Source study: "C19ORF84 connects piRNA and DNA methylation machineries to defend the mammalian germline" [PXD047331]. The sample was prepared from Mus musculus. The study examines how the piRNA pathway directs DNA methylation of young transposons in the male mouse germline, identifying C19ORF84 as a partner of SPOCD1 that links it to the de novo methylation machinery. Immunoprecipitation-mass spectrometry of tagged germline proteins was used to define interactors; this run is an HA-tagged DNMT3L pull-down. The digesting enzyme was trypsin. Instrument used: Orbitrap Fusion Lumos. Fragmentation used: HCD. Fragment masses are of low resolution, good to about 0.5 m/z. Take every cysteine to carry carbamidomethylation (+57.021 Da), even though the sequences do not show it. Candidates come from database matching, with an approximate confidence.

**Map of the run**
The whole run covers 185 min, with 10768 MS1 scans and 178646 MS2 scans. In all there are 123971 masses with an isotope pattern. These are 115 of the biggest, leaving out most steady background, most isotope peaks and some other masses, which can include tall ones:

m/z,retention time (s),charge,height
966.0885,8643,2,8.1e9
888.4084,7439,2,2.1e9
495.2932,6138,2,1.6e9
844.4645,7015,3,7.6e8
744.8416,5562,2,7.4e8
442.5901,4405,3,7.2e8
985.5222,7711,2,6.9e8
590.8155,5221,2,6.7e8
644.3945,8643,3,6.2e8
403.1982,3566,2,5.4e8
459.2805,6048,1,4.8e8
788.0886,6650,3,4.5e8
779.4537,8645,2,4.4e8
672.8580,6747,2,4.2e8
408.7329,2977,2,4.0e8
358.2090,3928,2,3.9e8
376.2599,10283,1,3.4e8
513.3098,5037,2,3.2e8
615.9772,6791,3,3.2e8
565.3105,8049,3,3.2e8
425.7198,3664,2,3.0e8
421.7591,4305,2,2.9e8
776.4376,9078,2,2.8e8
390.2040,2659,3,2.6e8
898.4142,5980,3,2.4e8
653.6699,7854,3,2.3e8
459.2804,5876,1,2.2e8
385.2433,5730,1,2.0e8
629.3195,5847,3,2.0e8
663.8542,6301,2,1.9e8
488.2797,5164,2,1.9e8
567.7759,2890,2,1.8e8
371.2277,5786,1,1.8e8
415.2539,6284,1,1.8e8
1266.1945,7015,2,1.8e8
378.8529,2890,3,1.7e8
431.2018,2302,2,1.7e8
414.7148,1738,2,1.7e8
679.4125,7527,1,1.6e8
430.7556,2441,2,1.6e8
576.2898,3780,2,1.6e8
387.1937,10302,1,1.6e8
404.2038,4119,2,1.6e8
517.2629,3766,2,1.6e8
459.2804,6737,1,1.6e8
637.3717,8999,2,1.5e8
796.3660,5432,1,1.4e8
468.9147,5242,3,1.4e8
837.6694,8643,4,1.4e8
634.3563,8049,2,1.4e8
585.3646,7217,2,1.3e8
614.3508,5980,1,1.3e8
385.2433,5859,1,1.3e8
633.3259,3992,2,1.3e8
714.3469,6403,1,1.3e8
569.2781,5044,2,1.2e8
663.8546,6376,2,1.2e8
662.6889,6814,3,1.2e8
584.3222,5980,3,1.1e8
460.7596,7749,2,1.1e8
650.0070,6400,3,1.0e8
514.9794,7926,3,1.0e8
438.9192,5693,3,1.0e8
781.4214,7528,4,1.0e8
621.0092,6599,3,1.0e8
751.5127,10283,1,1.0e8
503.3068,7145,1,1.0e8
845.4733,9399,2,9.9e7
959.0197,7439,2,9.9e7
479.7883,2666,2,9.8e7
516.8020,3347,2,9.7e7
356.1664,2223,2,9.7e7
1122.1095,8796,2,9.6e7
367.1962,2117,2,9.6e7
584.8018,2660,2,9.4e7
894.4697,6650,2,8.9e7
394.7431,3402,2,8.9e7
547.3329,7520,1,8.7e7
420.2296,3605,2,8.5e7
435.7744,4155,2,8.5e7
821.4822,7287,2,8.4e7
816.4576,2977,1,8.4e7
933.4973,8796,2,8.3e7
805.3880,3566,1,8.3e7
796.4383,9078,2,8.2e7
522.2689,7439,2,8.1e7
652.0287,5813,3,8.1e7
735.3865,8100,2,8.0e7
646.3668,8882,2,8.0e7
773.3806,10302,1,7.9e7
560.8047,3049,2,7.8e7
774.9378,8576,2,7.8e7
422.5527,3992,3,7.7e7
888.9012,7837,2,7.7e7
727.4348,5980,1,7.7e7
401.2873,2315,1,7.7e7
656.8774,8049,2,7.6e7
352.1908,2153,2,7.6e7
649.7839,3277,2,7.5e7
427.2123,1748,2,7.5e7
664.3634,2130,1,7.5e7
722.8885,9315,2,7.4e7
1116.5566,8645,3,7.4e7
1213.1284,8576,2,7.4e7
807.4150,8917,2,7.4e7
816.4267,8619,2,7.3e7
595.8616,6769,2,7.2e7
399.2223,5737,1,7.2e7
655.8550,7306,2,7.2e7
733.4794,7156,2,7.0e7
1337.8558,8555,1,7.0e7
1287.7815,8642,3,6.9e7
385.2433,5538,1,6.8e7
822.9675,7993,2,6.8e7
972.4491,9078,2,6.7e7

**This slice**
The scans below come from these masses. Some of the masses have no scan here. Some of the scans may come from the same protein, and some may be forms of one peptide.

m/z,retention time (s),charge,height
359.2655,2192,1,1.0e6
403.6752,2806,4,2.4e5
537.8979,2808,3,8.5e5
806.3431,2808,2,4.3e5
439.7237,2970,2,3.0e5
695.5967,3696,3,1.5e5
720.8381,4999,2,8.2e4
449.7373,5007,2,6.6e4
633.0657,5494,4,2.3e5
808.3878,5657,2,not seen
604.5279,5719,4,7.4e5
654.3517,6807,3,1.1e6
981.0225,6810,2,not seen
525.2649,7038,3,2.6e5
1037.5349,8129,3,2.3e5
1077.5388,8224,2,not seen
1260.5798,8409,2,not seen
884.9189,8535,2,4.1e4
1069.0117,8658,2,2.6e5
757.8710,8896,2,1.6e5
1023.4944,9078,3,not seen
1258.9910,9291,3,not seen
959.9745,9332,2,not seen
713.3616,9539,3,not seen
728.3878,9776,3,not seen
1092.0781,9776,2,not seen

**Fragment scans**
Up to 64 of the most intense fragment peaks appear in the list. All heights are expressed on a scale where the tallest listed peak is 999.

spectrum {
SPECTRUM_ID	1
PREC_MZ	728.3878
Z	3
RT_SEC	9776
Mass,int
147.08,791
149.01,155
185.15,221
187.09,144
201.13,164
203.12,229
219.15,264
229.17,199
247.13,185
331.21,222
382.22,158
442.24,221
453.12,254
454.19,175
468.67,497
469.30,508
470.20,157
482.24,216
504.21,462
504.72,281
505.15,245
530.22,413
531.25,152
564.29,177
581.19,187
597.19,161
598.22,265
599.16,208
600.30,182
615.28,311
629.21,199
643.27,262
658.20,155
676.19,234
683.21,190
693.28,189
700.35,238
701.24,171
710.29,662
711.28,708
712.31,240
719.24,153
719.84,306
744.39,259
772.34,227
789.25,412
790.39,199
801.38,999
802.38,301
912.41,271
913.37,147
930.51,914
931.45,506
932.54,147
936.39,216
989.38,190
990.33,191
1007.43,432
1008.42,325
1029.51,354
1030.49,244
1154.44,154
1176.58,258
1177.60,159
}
First choice: M(+15.99)TENALLFAFVEGTLAQAIK (99%)
Source protein: Midasin (Mdn1, A2ANY6)
Matched peaks: 147.08: y1, 331.21: y3, 442.24: y4-17, 468.67: b8^2, 504.21: b9^2, 530.22: y5, 531.25: y5+i, 643.27: y6, 658.20: b6-18, 676.19: b6, 711.28: b13-18^2, 744.39: y7, 789.25: b7, 790.39: b7+i, 801.38: y8, 802.38: y8+i, 912.41: y9-18, 930.51: y9, 931.45: y9+i, 936.39: b8, 989.38: b9-18, 1007.43: b9, 1008.42: b9+i, 1029.51: y10, 1030.49: y10+i, 1154.44: b10, 1176.58: y11, 1177.60: y11+i

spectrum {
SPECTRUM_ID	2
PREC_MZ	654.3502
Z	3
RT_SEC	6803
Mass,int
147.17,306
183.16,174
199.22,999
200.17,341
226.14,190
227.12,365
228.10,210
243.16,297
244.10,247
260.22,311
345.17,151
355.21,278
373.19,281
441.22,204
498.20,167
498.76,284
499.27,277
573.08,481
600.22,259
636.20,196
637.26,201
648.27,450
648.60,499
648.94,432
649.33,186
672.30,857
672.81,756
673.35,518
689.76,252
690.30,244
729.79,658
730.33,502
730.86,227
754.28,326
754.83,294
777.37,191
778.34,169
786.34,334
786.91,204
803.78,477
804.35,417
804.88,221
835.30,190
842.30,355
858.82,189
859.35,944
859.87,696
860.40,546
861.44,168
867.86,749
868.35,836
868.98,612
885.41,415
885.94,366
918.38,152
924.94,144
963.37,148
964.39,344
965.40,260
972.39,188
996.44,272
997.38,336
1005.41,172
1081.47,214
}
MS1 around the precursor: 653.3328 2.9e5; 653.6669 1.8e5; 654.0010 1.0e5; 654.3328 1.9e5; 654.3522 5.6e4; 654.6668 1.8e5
First choice: LIQVEGYWISVGDKEPK (99%)
Source protein: Midasin (Mdn1, A2ANY6)
Matched peaks: 147.17: y1, 199.22: a2, 226.14: y2-18, 227.12: b2, 355.21: b3, 373.19: y3, 648.60: precursor-18^3, 689.76: y12^2, 754.28: y13^2, 803.78: y14^2, 859.87: b15^2, 868.35: y15^2, 924.94: y16^2, 972.39: y9

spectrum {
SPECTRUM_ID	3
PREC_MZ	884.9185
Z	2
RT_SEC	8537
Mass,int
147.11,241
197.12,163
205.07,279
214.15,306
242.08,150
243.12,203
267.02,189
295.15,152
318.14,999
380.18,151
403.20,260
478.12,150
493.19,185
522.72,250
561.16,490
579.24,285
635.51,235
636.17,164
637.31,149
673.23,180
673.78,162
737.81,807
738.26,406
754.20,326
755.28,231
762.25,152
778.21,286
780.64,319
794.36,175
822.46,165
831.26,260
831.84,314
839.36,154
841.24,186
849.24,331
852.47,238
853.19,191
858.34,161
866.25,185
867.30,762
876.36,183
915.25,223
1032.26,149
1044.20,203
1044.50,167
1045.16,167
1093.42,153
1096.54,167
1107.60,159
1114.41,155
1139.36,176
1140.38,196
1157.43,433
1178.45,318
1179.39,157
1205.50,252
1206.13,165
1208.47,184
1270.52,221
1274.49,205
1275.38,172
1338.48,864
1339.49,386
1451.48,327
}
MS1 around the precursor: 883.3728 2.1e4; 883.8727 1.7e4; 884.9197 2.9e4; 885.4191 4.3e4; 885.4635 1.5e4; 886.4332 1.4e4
First choice: FGIICM(+15.99)EDLIHEIY (99%)
Source protein: Large ribosomal subunit protein uL30 (Rpl7, P14148)
Matched peaks: 205.07: b2, 295.15: y2, 318.14: b3, 403.20: a4, 561.16: y4, 673.23: b11^2, 737.81: b12^2, 738.26: b6, 794.36: b13^2, 849.24: b7-18, 867.30: b7, 1178.45: y9, 1179.39: y9+i, 1208.47: b10, 1338.48: y10, 1339.49: y10+i, 1451.48: y11

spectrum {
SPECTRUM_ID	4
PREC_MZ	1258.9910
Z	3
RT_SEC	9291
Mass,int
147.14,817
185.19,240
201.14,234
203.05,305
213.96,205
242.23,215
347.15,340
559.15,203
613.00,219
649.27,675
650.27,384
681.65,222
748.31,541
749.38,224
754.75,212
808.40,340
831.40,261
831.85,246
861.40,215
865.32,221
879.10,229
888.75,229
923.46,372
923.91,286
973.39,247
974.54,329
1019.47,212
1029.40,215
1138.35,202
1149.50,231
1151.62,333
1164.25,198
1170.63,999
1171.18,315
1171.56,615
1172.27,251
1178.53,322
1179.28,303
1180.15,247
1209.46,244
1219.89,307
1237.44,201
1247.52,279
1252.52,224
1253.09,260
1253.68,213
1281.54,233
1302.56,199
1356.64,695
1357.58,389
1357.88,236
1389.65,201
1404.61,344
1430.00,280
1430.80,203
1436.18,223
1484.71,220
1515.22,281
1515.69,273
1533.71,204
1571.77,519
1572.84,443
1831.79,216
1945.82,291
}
First choice: CTFAATRPSSVLLEQLAVCVSQGEPVLLVGETGTGK (99%)
Source protein: Midasin (Mdn1, A2ANY6)
Matched peaks: 147.14: y1, 649.27: y7, 748.31: y8, 749.38: y8+i, 808.40: b7, 831.40: b15^2, 861.40: y9, 923.46: b17^2, 973.39: b18^2, 974.54: y10, 1170.63: y12, 1178.53: b11, 1253.09: precursor-18^3, 1356.64: y14, 1357.58: y14+i, 1404.61: b13, 1436.18: y28^2, 1484.71: y15, 1515.69: b14-18, 1533.71: b14, 1571.77: y16, 1572.84: y16+i

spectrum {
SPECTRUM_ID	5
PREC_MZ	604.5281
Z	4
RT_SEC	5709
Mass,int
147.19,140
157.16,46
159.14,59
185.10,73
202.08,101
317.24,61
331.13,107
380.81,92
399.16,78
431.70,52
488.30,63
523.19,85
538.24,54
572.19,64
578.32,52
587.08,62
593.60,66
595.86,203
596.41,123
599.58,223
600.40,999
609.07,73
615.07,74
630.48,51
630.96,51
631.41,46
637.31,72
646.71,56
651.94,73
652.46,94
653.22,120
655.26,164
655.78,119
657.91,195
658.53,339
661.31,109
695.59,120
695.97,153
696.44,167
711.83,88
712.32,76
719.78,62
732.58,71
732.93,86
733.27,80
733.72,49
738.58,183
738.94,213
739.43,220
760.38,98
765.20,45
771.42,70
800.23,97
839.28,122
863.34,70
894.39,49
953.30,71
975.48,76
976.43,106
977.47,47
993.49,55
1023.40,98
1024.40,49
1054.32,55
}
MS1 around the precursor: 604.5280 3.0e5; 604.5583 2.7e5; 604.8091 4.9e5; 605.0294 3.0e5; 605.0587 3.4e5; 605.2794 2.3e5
First choice: no confident match

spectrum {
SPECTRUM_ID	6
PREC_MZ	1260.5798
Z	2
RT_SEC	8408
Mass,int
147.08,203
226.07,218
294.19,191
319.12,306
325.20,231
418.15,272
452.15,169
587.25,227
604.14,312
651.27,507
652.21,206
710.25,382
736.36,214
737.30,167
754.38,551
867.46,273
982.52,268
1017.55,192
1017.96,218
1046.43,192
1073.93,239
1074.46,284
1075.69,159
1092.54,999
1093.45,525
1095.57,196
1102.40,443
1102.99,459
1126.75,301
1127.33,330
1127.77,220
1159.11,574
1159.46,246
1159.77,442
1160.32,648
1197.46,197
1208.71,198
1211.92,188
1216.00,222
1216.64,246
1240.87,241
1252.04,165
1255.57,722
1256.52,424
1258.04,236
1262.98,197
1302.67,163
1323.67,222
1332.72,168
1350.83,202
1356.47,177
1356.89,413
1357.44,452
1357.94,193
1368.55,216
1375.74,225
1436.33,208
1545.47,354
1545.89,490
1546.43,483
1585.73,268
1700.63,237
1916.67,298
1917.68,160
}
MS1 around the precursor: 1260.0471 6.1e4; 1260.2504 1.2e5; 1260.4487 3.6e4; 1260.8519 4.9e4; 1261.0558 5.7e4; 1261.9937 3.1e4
First choice: CSAVWSEDGCIYPATITSIDFK (99%)
Source protein: Survival motor neuron protein (Smn1, P97801)
Matched peaks: 147.08: y1, 294.19: y2, 319.12: b3, 418.15: b4, 604.14: b5, 710.25: y6, 1074.46: y10-18, 1092.54: y10, 1093.45: y10+i, 1255.57: y11, 1256.52: y11+i, 1368.55: y12, 1585.73: y14, 1700.63: y15, 1916.67: y17, 1917.68: y17+i

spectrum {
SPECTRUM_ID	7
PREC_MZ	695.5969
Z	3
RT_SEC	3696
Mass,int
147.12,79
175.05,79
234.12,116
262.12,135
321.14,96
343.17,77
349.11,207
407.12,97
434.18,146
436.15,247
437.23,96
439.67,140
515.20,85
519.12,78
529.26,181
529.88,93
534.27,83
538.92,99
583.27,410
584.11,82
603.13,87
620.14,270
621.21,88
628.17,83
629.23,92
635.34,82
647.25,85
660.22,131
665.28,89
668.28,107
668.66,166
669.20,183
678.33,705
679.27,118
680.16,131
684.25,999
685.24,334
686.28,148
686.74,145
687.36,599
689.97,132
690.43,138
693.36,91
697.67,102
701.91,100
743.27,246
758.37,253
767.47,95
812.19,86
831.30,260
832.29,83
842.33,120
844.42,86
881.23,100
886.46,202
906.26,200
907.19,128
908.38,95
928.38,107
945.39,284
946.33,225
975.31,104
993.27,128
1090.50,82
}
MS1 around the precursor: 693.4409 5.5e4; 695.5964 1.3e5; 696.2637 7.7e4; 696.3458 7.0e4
First choice: GGHM(+31.99)DDGGYSMNFTM(+15.99)SSSR (80%); or GGHMDDGGYSM(+31.99)NFTM(+15.99)SSSR (5%)
The site of the modification is ambiguous.
Source protein: RNA-binding motif protein, X chromosome (Rbmx, Q9WV02)
Matched peaks, taking the likeliest candidate: 175.05: y1, 262.12: y2, 349.11: y3, 436.15: y4, 437.23: y4+i, 538.92: y9^2, 583.27: y5, 584.11: y5+i, 628.17: b12^2 or b6-17, 684.25: y6, 685.24: y6+i, 831.30: y7, 832.29: y7+i, 928.38: y8-17, 945.39: y8

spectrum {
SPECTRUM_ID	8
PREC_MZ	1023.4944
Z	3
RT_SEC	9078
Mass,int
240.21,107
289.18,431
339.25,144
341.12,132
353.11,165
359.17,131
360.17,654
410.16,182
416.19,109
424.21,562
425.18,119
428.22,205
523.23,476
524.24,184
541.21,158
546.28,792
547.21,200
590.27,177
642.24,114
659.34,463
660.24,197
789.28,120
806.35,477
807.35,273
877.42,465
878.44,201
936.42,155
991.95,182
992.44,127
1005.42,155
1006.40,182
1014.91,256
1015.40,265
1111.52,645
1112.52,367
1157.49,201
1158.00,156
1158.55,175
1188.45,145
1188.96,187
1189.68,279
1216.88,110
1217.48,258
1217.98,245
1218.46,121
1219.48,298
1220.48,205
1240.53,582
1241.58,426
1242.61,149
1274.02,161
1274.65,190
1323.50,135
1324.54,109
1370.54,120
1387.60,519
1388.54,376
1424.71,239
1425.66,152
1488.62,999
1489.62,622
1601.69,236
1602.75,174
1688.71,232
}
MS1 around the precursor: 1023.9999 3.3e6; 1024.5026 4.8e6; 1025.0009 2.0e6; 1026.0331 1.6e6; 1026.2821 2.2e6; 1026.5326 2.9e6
First choice: (+42.01)-AAPAAVLGPSALGQSGPGSM(+15.99)APWCSVSSGPSR (90%)
Source protein: THO complex subunit 3 (Thoc3, Q8VE80)
Matched peaks: 341.12: y3-18, 353.11: b4, 359.17: y3, 416.19: y4, 424.21: b5, 425.18: b5+i, 523.23: b6, 524.24: b6+i, 590.27: y6, 877.42: b10, 878.44: b10+i, 936.42: y9, 1188.96: y24^2, 1217.48: y25^2, 1219.48: y11, 1220.48: y11+i, 1240.53: b26^2, 1274.02: y26^2, 1274.65: b27-18^2, 1323.50: y27^2

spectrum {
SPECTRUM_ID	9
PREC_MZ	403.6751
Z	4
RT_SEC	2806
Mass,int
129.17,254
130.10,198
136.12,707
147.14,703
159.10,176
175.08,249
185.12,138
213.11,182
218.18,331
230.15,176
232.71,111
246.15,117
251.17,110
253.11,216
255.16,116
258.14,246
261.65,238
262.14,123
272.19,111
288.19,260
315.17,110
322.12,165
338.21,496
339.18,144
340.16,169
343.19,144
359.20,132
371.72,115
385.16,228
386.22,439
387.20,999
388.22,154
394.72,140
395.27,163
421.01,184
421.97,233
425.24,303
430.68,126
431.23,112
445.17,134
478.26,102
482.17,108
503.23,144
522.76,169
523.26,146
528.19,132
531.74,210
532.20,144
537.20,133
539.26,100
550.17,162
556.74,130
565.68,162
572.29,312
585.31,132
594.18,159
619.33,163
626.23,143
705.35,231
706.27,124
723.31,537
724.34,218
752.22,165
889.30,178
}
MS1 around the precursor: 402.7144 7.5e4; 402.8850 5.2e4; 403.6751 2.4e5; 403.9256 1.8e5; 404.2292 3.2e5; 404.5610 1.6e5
First choice: DRDYSDHPSGGSYR (99%)
Source protein: RNA-binding motif protein, X chromosome (Rbmx, Q9WV02) (or a close relative)
Matched peaks: 136.12: Y immonium, 175.08: y1, 272.19: b2, 338.21: y2, 359.20: a3, 387.20: b3, 388.22: b3+i, 425.24: y3, 430.68: y8^2, 445.17: b7^2, 482.17: y4, 531.74: y10^2, 537.20: b9^2, 539.26: y5, 550.17: b4, 565.68: b10^2, 594.18: b11^2, 626.23: y6, 723.31: y7, 724.34: y7+i, 752.22: b6, 889.30: b7

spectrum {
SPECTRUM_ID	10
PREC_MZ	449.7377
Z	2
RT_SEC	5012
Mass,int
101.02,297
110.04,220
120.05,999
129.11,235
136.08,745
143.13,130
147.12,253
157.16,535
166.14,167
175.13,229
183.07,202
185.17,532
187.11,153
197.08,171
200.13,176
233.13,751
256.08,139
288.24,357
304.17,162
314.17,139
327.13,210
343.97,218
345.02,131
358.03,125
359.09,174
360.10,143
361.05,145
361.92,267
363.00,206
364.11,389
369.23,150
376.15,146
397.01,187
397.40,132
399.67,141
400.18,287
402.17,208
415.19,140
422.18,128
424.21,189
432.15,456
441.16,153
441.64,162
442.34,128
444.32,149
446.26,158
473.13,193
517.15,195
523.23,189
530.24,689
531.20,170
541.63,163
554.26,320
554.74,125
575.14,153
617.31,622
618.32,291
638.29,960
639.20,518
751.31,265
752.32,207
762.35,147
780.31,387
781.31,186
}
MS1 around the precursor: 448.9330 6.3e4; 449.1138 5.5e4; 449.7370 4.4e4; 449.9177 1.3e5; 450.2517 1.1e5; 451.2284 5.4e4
First choice: unassigned

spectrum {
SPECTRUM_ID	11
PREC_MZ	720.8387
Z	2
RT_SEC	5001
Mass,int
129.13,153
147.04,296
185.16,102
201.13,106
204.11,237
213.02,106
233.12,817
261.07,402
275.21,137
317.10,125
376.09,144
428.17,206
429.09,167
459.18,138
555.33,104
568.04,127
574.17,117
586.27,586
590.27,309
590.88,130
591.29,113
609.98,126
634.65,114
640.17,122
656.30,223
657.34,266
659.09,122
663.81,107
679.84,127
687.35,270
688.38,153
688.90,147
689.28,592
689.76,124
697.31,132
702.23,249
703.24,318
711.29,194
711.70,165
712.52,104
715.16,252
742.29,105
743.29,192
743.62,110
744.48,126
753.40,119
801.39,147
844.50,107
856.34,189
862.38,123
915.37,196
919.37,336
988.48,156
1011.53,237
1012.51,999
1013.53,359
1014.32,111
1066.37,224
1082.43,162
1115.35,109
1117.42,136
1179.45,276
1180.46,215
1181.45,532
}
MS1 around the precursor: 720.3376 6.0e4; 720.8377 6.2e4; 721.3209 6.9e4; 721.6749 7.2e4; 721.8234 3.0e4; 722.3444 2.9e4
First choice: LFACM(+15.99)NPATDVGK with an M+1 precursor (99%)
Source protein: Midasin (Mdn1, A2ANY6)
Matched peaks: 129.13: y1-18, 147.04: y1, 204.11: y2, 233.12: a2, 261.07: b2, 590.27: y6, 663.81: y12^2, 687.35: y7, 688.38: y7+i, 711.29: precursor-18^2, 753.40: b6, 801.39: y8, 1179.45: y11, 1180.46: y11+i

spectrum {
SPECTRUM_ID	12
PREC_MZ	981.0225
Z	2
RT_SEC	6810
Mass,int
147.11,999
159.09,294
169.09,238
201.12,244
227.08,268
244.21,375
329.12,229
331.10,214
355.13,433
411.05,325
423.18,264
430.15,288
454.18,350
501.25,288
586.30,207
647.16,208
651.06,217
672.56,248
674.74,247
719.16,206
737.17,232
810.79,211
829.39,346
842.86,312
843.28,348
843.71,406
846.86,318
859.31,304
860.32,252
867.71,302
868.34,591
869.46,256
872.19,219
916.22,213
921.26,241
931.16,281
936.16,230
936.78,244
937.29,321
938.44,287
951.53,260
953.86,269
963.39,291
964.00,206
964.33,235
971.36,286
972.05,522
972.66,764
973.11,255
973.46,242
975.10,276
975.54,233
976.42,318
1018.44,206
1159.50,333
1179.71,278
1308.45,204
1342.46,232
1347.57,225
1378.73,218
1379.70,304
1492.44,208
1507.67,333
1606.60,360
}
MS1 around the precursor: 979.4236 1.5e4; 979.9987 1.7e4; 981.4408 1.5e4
Same neutral mass as scan 2, in a different charge state and at about the same time. The peaks in common include that scan's b2, b3, y1 and y15^2.
First choice: LIQVEGYWISVGDKEPK (99%)
Source protein: Midasin (Mdn1, A2ANY6)
Matched peaks: 147.11: y1, 159.09: W immonium, 227.08: b2, 244.21: y2, 355.13: b3, 430.15: y8^2, 454.18: b4, 501.25: y4, 859.31: y8, 868.34: y15^2, 971.36: b8-18, 972.05: precursor-18^2, 1378.73: y12, 1507.67: y13, 1606.60: y14

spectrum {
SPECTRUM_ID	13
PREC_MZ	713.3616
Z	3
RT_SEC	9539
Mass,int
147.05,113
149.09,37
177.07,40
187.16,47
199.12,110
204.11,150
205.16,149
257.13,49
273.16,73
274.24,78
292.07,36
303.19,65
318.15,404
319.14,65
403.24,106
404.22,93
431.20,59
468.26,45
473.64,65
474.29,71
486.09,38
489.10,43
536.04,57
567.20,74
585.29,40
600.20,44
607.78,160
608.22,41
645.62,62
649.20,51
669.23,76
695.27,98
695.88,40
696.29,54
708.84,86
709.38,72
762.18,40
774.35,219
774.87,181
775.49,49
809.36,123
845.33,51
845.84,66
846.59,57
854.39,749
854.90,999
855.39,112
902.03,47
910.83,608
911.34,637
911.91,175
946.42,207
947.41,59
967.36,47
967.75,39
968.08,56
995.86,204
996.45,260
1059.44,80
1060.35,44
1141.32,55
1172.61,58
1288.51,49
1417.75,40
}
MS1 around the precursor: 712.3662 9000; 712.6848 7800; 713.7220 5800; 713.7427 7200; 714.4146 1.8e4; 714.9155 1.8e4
First choice: FGIICMEDLIHEIYTVGK (99%)
Source protein: Large ribosomal subunit protein uL30 (Rpl7, P14148)
Matched peaks: 147.05: y1, 177.07: a2, 204.11: y2, 303.19: y3, 318.15: b3, 403.24: a4, 404.22: y4, 431.20: b4, 567.20: y5, 607.78: y15^3, 708.84: y12^2, 774.35: y13^2, 809.36: y7, 845.33: y14-18^2, 854.90: y14^2, 902.03: y15-18^2, 911.34: y15^2, 946.42: y8, 947.41: y8+i, 967.36: y16^2, 995.86: y17^2, 1059.44: y9, 1060.35: y9+i, 1172.61: y10

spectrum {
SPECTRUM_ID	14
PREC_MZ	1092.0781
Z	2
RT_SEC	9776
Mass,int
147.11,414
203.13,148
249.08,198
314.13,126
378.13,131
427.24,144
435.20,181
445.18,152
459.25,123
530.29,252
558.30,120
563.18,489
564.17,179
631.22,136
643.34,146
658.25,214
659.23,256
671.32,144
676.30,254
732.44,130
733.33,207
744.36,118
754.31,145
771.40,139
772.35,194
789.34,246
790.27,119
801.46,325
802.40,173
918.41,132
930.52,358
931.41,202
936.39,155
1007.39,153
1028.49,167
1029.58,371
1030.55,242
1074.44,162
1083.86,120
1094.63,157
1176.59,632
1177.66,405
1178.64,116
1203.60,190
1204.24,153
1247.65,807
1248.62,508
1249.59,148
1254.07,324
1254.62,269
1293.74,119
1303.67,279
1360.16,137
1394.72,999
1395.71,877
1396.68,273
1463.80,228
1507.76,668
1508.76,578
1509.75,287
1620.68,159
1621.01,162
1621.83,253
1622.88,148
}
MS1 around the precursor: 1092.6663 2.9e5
The same neutral mass as scan 1, at another charge and at about the same time. Recurring here: scan 1's y1, y5, y6, y7, y8, y9, y10 and y11.
First choice: M(+15.99)TENALLFAFVEGTLAQAIK (99%)
Source protein: Midasin (Mdn1, A2ANY6)
Matched peaks: 147.11: y1, 249.08: b2, 314.13: y3-17, 378.13: b3, 459.25: y4, 530.29: y5, 563.18: b5, 564.17: b5+i, 643.34: y6, 658.25: b6-18, 659.23: b6-17, 676.30: b6, 744.36: y7, 754.31: y14^2, 771.40: b7-18, 772.35: b7-17, 789.34: b7, 790.27: b7+i, 801.46: y8, 802.40: y8+i, 918.41: b8-18, 930.52: y9, 931.41: y9+i, 936.39: b8, 1007.39: b9, 1029.58: y10, 1030.55: y10+i, 1176.59: y11, 1177.66: y11+i, 1247.65: y12, 1248.62: y12+i, 1394.72: y13, 1395.71: y13+i, 1507.76: y14, 1508.76: y14+i, 1621.01: y15

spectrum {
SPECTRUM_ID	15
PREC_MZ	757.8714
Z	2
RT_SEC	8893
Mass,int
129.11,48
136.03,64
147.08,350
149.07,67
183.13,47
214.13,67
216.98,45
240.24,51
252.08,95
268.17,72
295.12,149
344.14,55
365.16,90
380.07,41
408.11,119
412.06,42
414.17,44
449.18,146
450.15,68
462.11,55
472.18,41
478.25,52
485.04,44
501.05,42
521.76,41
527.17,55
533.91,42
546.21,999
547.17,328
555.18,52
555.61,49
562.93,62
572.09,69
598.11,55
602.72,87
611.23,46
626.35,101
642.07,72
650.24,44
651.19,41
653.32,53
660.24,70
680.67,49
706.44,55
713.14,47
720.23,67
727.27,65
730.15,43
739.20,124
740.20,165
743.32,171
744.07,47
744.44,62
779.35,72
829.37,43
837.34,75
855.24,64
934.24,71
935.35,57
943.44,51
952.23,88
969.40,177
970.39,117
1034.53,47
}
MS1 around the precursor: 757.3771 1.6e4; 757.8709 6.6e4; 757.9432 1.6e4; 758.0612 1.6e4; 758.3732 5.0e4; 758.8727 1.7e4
First choice: FM(+15.99)LFATQNPPGLY (99%)
Source protein: Midasin (Mdn1, A2ANY6)
Matched peaks: 136.03: Y immonium, 295.12: y2 or b2, 380.07: a3, 408.11: b3, 449.18: y4, 527.17: a4, 546.21: y5, 547.17: y5+i, 555.18: b4, 626.35: b5, 660.24: y6, 727.27: b6, 837.34: b7-18, 943.44: y9-17, 952.23: b8-17, 969.40: b8, 970.39: b8+i

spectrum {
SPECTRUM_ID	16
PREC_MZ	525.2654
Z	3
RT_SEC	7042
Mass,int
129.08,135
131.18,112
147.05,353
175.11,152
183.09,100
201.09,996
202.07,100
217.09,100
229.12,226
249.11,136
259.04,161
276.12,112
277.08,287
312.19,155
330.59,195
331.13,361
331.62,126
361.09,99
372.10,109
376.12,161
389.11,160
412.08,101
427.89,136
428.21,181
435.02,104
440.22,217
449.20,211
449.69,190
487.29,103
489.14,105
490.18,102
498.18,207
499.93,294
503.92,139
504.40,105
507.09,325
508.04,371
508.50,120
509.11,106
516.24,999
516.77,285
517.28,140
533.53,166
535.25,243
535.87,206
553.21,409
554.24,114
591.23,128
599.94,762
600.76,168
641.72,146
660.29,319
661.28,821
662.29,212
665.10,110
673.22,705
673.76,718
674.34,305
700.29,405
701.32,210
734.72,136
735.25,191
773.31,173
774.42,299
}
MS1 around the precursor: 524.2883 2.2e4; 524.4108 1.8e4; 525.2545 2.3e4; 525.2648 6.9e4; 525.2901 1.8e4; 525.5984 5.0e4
First choice: DLM(+15.99)EAANIFLQHR (99%)
Source protein: Midasin (Mdn1, A2ANY6)
Matched peaks: 175.11: y1, 201.09: a2, 229.12: b2, 312.19: y2, 376.12: b3, 440.22: y3, 499.93: y8^2, 535.25: y9^2 or y4-18, 553.21: y4, 554.24: y4+i, 599.94: y10^2, 673.76: y11^2, 700.29: y5 or b12^2

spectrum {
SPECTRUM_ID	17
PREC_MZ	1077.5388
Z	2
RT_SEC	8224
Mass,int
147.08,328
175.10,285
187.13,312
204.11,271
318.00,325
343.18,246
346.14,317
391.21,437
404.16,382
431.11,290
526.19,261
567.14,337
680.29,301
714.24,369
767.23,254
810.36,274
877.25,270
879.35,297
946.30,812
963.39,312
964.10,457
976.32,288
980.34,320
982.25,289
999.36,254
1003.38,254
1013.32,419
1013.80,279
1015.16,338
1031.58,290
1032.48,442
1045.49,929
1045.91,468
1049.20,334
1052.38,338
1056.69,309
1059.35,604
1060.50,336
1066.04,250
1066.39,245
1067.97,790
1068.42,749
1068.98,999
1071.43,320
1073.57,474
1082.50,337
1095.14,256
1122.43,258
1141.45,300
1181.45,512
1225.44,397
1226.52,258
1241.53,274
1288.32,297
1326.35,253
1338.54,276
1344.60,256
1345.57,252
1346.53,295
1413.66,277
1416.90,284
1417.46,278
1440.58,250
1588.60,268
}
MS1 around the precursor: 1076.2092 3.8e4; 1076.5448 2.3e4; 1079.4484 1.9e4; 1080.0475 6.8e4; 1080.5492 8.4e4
Compared with scan 13, the neutral mass is about 16.00 Da heavier. Recurring here: scan 13's b3, b4, y1, y2, y4, y5, y8 and y9.
First choice: FGIICM(+15.99)EDLIHEIYTVGK (99%)
Source protein: Large ribosomal subunit protein uL30 (Rpl7, P14148)
Matched peaks: 147.08: y1, 204.11: y2, 318.00: b3, 404.16: y4, 431.11: b4, 567.14: y5, 680.29: y6, 946.30: y8, 964.10: b8-18, 982.25: b8, 1059.35: y9, 1060.50: y9+i, 1068.42: precursor-18^2, 1095.14: b9

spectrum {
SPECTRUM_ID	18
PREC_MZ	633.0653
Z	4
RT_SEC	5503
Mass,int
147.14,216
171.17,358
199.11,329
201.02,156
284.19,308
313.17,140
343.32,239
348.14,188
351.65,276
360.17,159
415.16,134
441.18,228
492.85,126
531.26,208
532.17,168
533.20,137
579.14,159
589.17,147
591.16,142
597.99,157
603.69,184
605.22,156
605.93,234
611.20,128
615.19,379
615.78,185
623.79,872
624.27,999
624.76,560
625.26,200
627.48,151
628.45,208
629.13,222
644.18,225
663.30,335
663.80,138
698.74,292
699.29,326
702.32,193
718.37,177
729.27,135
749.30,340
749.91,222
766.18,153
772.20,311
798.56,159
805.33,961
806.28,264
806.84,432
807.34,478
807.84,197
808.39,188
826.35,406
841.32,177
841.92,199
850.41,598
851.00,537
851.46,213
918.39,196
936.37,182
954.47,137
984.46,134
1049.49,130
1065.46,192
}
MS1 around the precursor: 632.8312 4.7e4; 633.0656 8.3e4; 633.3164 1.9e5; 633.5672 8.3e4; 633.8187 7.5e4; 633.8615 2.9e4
First choice: VVNM(+15.99)NQQSDTADLLGGFKPVDHK (99%)
Source protein: Midasin (Mdn1, A2ANY6)
Matched peaks: 147.14: y1, 171.17: a2, 199.11: b2, 284.19: y2, 313.17: b3, 492.85: y9^2, 605.93: y11^2, 663.30: y12^2, 699.29: y13^2, 702.32: b6, 749.30: y14^2, 807.34: y15^2, 850.41: y16^2, 984.46: y9

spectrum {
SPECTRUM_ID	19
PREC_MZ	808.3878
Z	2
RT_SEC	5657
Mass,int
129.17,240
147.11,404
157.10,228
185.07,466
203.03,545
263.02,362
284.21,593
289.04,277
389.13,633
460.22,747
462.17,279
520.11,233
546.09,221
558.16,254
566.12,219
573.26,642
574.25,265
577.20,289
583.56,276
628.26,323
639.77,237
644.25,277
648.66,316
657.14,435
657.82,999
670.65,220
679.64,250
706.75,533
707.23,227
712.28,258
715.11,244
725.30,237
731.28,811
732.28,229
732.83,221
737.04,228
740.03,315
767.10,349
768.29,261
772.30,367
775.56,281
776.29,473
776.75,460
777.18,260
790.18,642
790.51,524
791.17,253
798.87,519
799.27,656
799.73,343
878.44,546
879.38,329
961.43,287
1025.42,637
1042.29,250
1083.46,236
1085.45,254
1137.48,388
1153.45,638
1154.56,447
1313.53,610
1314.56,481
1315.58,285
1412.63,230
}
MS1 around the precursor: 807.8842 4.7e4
First choice: TTVCQM(+15.99)FSALANQK with an M+1 precursor (99%)
Source protein: Midasin (Mdn1, A2ANY6)
Matched peaks: 147.11: y1, 185.07: b2-18, 203.03: b2, 389.13: y3, 460.22: y4, 462.17: b4, 573.26: y5, 574.25: y5+i, 577.20: y10^2, 644.25: y6, 657.14: y11^2, 706.75: y12^2, 731.28: y7, 732.28: y7+i, 798.87: precursor-18^2, 878.44: y8, 879.38: y8+i, 1025.42: y9, 1042.29: b9, 1137.48: b10-18, 1153.45: y10, 1154.56: y10+i, 1313.53: y11, 1314.56: y11+i, 1412.63: y12

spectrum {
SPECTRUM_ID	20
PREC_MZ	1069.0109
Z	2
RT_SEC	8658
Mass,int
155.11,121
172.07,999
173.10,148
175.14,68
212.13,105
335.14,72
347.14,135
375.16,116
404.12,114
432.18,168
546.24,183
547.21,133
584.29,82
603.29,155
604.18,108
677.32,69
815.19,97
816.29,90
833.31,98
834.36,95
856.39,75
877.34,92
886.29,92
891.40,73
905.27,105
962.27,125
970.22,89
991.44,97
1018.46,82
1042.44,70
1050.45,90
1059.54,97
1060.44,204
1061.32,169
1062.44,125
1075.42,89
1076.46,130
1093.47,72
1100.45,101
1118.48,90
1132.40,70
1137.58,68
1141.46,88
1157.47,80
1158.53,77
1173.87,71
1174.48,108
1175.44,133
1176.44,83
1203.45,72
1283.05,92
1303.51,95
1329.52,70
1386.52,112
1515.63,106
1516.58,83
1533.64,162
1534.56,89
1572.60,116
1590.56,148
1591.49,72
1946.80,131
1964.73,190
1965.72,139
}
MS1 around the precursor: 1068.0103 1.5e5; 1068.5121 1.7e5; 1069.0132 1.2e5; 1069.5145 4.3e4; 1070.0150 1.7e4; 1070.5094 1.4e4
First choice: MQITFIVEDINDNPATCR (80%)
Source protein: Cadherin-related family member 3 (Cdhr3, Q8BL00), if the peptide is right
Matched peaks: 175.14: y1, 335.14: y2, 603.29: b5-18, 604.18: y5 or b5-17, 833.31: y7 or b7, 1042.44: y9-18, 1059.54: b9-18, 1157.47: y10-18, 1175.44: y10, 1176.44: y10+i, 1386.52: y12-17, 1515.63: b13-18, 1533.64: b13, 1534.56: b13+i

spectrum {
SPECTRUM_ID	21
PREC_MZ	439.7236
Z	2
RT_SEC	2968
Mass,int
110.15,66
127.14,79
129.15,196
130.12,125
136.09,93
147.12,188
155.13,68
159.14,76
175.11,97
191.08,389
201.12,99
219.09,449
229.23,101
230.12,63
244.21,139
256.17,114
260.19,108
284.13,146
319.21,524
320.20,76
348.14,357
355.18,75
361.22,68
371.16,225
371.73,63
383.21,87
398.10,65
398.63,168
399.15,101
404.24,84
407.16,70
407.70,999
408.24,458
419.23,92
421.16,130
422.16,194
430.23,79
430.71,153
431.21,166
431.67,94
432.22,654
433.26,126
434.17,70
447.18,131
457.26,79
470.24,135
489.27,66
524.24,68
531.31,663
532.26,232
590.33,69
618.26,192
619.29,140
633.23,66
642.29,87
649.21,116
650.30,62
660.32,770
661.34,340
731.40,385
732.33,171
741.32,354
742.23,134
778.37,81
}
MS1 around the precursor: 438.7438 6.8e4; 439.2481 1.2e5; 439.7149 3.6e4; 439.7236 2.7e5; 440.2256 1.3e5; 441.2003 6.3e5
First choice: M(+15.99)AEVIGSR (99%)
Source protein: Midasin (Mdn1, A2ANY6)
Matched peaks: 175.11: y1, 191.08: a2, 201.12: b2-18, 219.09: b2, 319.21: y3, 348.14: b3, 419.23: a4, 430.71: precursor-18^2, 432.22: y4, 433.26: y4+i, 447.18: b4, 531.31: y5, 532.26: y5+i, 660.32: y6, 661.34: y6+i, 731.40: y7, 732.33: y7+i

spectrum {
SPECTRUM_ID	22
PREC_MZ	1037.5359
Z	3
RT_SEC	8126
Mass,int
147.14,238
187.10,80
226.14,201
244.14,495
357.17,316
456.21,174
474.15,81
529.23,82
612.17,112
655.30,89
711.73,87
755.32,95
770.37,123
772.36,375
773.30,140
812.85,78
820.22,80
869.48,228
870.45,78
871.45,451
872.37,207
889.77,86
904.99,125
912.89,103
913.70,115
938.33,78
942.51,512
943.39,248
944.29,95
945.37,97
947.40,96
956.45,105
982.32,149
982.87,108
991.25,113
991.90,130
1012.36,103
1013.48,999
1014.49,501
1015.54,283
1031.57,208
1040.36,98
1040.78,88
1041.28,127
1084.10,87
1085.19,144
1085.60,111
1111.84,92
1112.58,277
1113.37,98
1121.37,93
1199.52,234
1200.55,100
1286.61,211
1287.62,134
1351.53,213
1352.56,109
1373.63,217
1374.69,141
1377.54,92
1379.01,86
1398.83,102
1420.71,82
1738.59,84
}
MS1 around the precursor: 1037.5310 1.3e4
First choice: GEEPQYIQGHLVSADLSSSVAAVCGVVLPK (99%)
Source protein: Midasin (Mdn1, A2ANY6)
Matched peaks: 147.14: y1, 187.10: b2, 226.14: y2-18, 244.14: y2, 357.17: y3, 456.21: y4, 755.32: y7-17 or b14^2, 772.36: y7, 773.30: y7+i, 812.85: b15^2, 869.48: b16^2, 871.45: y8, 872.37: y8+i, 912.89: b17^2, 942.51: y9, 943.39: y9+i, 945.37: b8, 947.40: b18-18^2, 956.45: b18^2, 1013.48: y10, 1014.49: y10+i, 1031.57: precursor-18^3, 1085.19: b21^2, 1112.58: y11, 1121.37: b10-18, 1199.52: y12, 1200.55: y12+i, 1286.61: y13, 1287.62: y13+i, 1351.53: b12, 1352.56: b12+i, 1373.63: y14, 1374.69: y14+i, 1377.54: b27^2, 1420.71: b13-18

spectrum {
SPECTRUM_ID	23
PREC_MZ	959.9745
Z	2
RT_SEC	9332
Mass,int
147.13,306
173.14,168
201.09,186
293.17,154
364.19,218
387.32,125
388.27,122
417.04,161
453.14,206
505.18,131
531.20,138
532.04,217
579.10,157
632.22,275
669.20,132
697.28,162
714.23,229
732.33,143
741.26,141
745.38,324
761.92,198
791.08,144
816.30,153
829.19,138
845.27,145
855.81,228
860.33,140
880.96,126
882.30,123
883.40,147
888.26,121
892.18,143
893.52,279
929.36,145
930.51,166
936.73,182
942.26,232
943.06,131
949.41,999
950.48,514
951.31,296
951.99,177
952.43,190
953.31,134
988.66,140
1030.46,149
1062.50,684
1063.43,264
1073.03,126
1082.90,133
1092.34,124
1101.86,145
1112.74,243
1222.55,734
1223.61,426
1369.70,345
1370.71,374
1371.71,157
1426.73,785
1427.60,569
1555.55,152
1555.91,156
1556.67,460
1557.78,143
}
First choice: SLYEGFCLGFLTQLDR (99%)
Source protein: Midasin (Mdn1, A2ANY6)
Matched peaks: 173.14: a2, 201.09: b2, 364.19: b3, 531.20: y4, 632.22: y5, 669.20: a6, 697.28: b6, 745.38: y6, 860.33: y14^2, 949.41: y8, 950.48: y8+i, 1062.50: y9, 1063.43: y9+i, 1222.55: y10, 1223.61: y10+i, 1369.70: y11, 1426.73: y12, 1427.60: y12+i

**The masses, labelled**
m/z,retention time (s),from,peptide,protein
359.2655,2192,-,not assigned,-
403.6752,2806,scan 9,DRDYSDHPSGGSYR,Rbmx (or a close relative)
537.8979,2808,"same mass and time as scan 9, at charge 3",DRDYSDHPSGGSYR,Rbmx (or a close relative)
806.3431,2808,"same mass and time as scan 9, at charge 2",DRDYSDHPSGGSYR,Rbmx (or a close relative)
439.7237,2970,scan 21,M(+15.99)AEVIGSR,Mdn1
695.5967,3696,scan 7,GGHM(+31.99)DDGGYSMNFTM(+15.99)SSSR (site uncertain),Rbmx
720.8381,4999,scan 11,LFACM(+15.99)NPATDVGK with an M+1 precursor,Mdn1
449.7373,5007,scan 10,not assigned,-
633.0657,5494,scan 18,VVNM(+15.99)NQQSDTADLLGGFKPVDHK,Mdn1
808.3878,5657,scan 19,TTVCQM(+15.99)FSALANQK with an M+1 precursor,Mdn1
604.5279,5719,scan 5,not assigned,-
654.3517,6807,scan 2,LIQVEGYWISVGDKEPK,Mdn1
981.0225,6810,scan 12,LIQVEGYWISVGDKEPK,Mdn1
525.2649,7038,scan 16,DLM(+15.99)EAANIFLQHR,Mdn1
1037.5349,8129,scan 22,GEEPQYIQGHLVSADLSSSVAAVCGVVLPK,Mdn1
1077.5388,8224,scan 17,FGIICM(+15.99)EDLIHEIYTVGK,Rpl7
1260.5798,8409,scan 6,CSAVWSEDGCIYPATITSIDFK,Smn1
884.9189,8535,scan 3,FGIICM(+15.99)EDLIHEIY,Rpl7
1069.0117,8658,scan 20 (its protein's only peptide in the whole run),MQITFIVEDINDNPATCR (uncertain),"Cdhr3, if the peptide is right (rests on one peptide)"
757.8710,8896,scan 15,FM(+15.99)LFATQNPPGLY,Mdn1
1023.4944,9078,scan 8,(+42.01)-AAPAAVLGPSALGQSGPGSM(+15.99)APWCSVSSGPSR,Thoc3
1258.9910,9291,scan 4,CTFAATRPSSVLLEQLAVCVSQGEPVLLVGETGTGK,Mdn1
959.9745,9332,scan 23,SLYEGFCLGFLTQLDR,Mdn1
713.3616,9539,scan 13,FGIICMEDLIHEIYTVGK,Rpl7
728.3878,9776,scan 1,M(+15.99)TENALLFAFVEGTLAQAIK,Mdn1
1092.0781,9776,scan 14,M(+15.99)TENALLFAFVEGTLAQAIK,Mdn1

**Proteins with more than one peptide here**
- Scans 1, 2, 4, 11, 12, 14, 15, 16, 18, 19, 21, 22 and 23: 11 peptides of Midasin (Mdn1, A2ANY6). These scans cover residues 147-159, 248-277, 590-597, 645-680, 697-719, 805-824, 875-887, 981-996, 1031-1047, 1185-1197 and 1393-1406 of its 5589 residues.
- Scans 3, 13 and 17: 2 peptides of Large ribosomal subunit protein uL30 (Rpl7, P14148). These scans cover residues 204-221 of its 270 residues.
- Scans 7 and 9: 2 peptides of RNA-binding motif protein, X chromosome (Rbmx, Q9WV02). These scans cover residues 126-144 and 269-282 of its 391 residues. 1 of the peptides could also come from a close relative.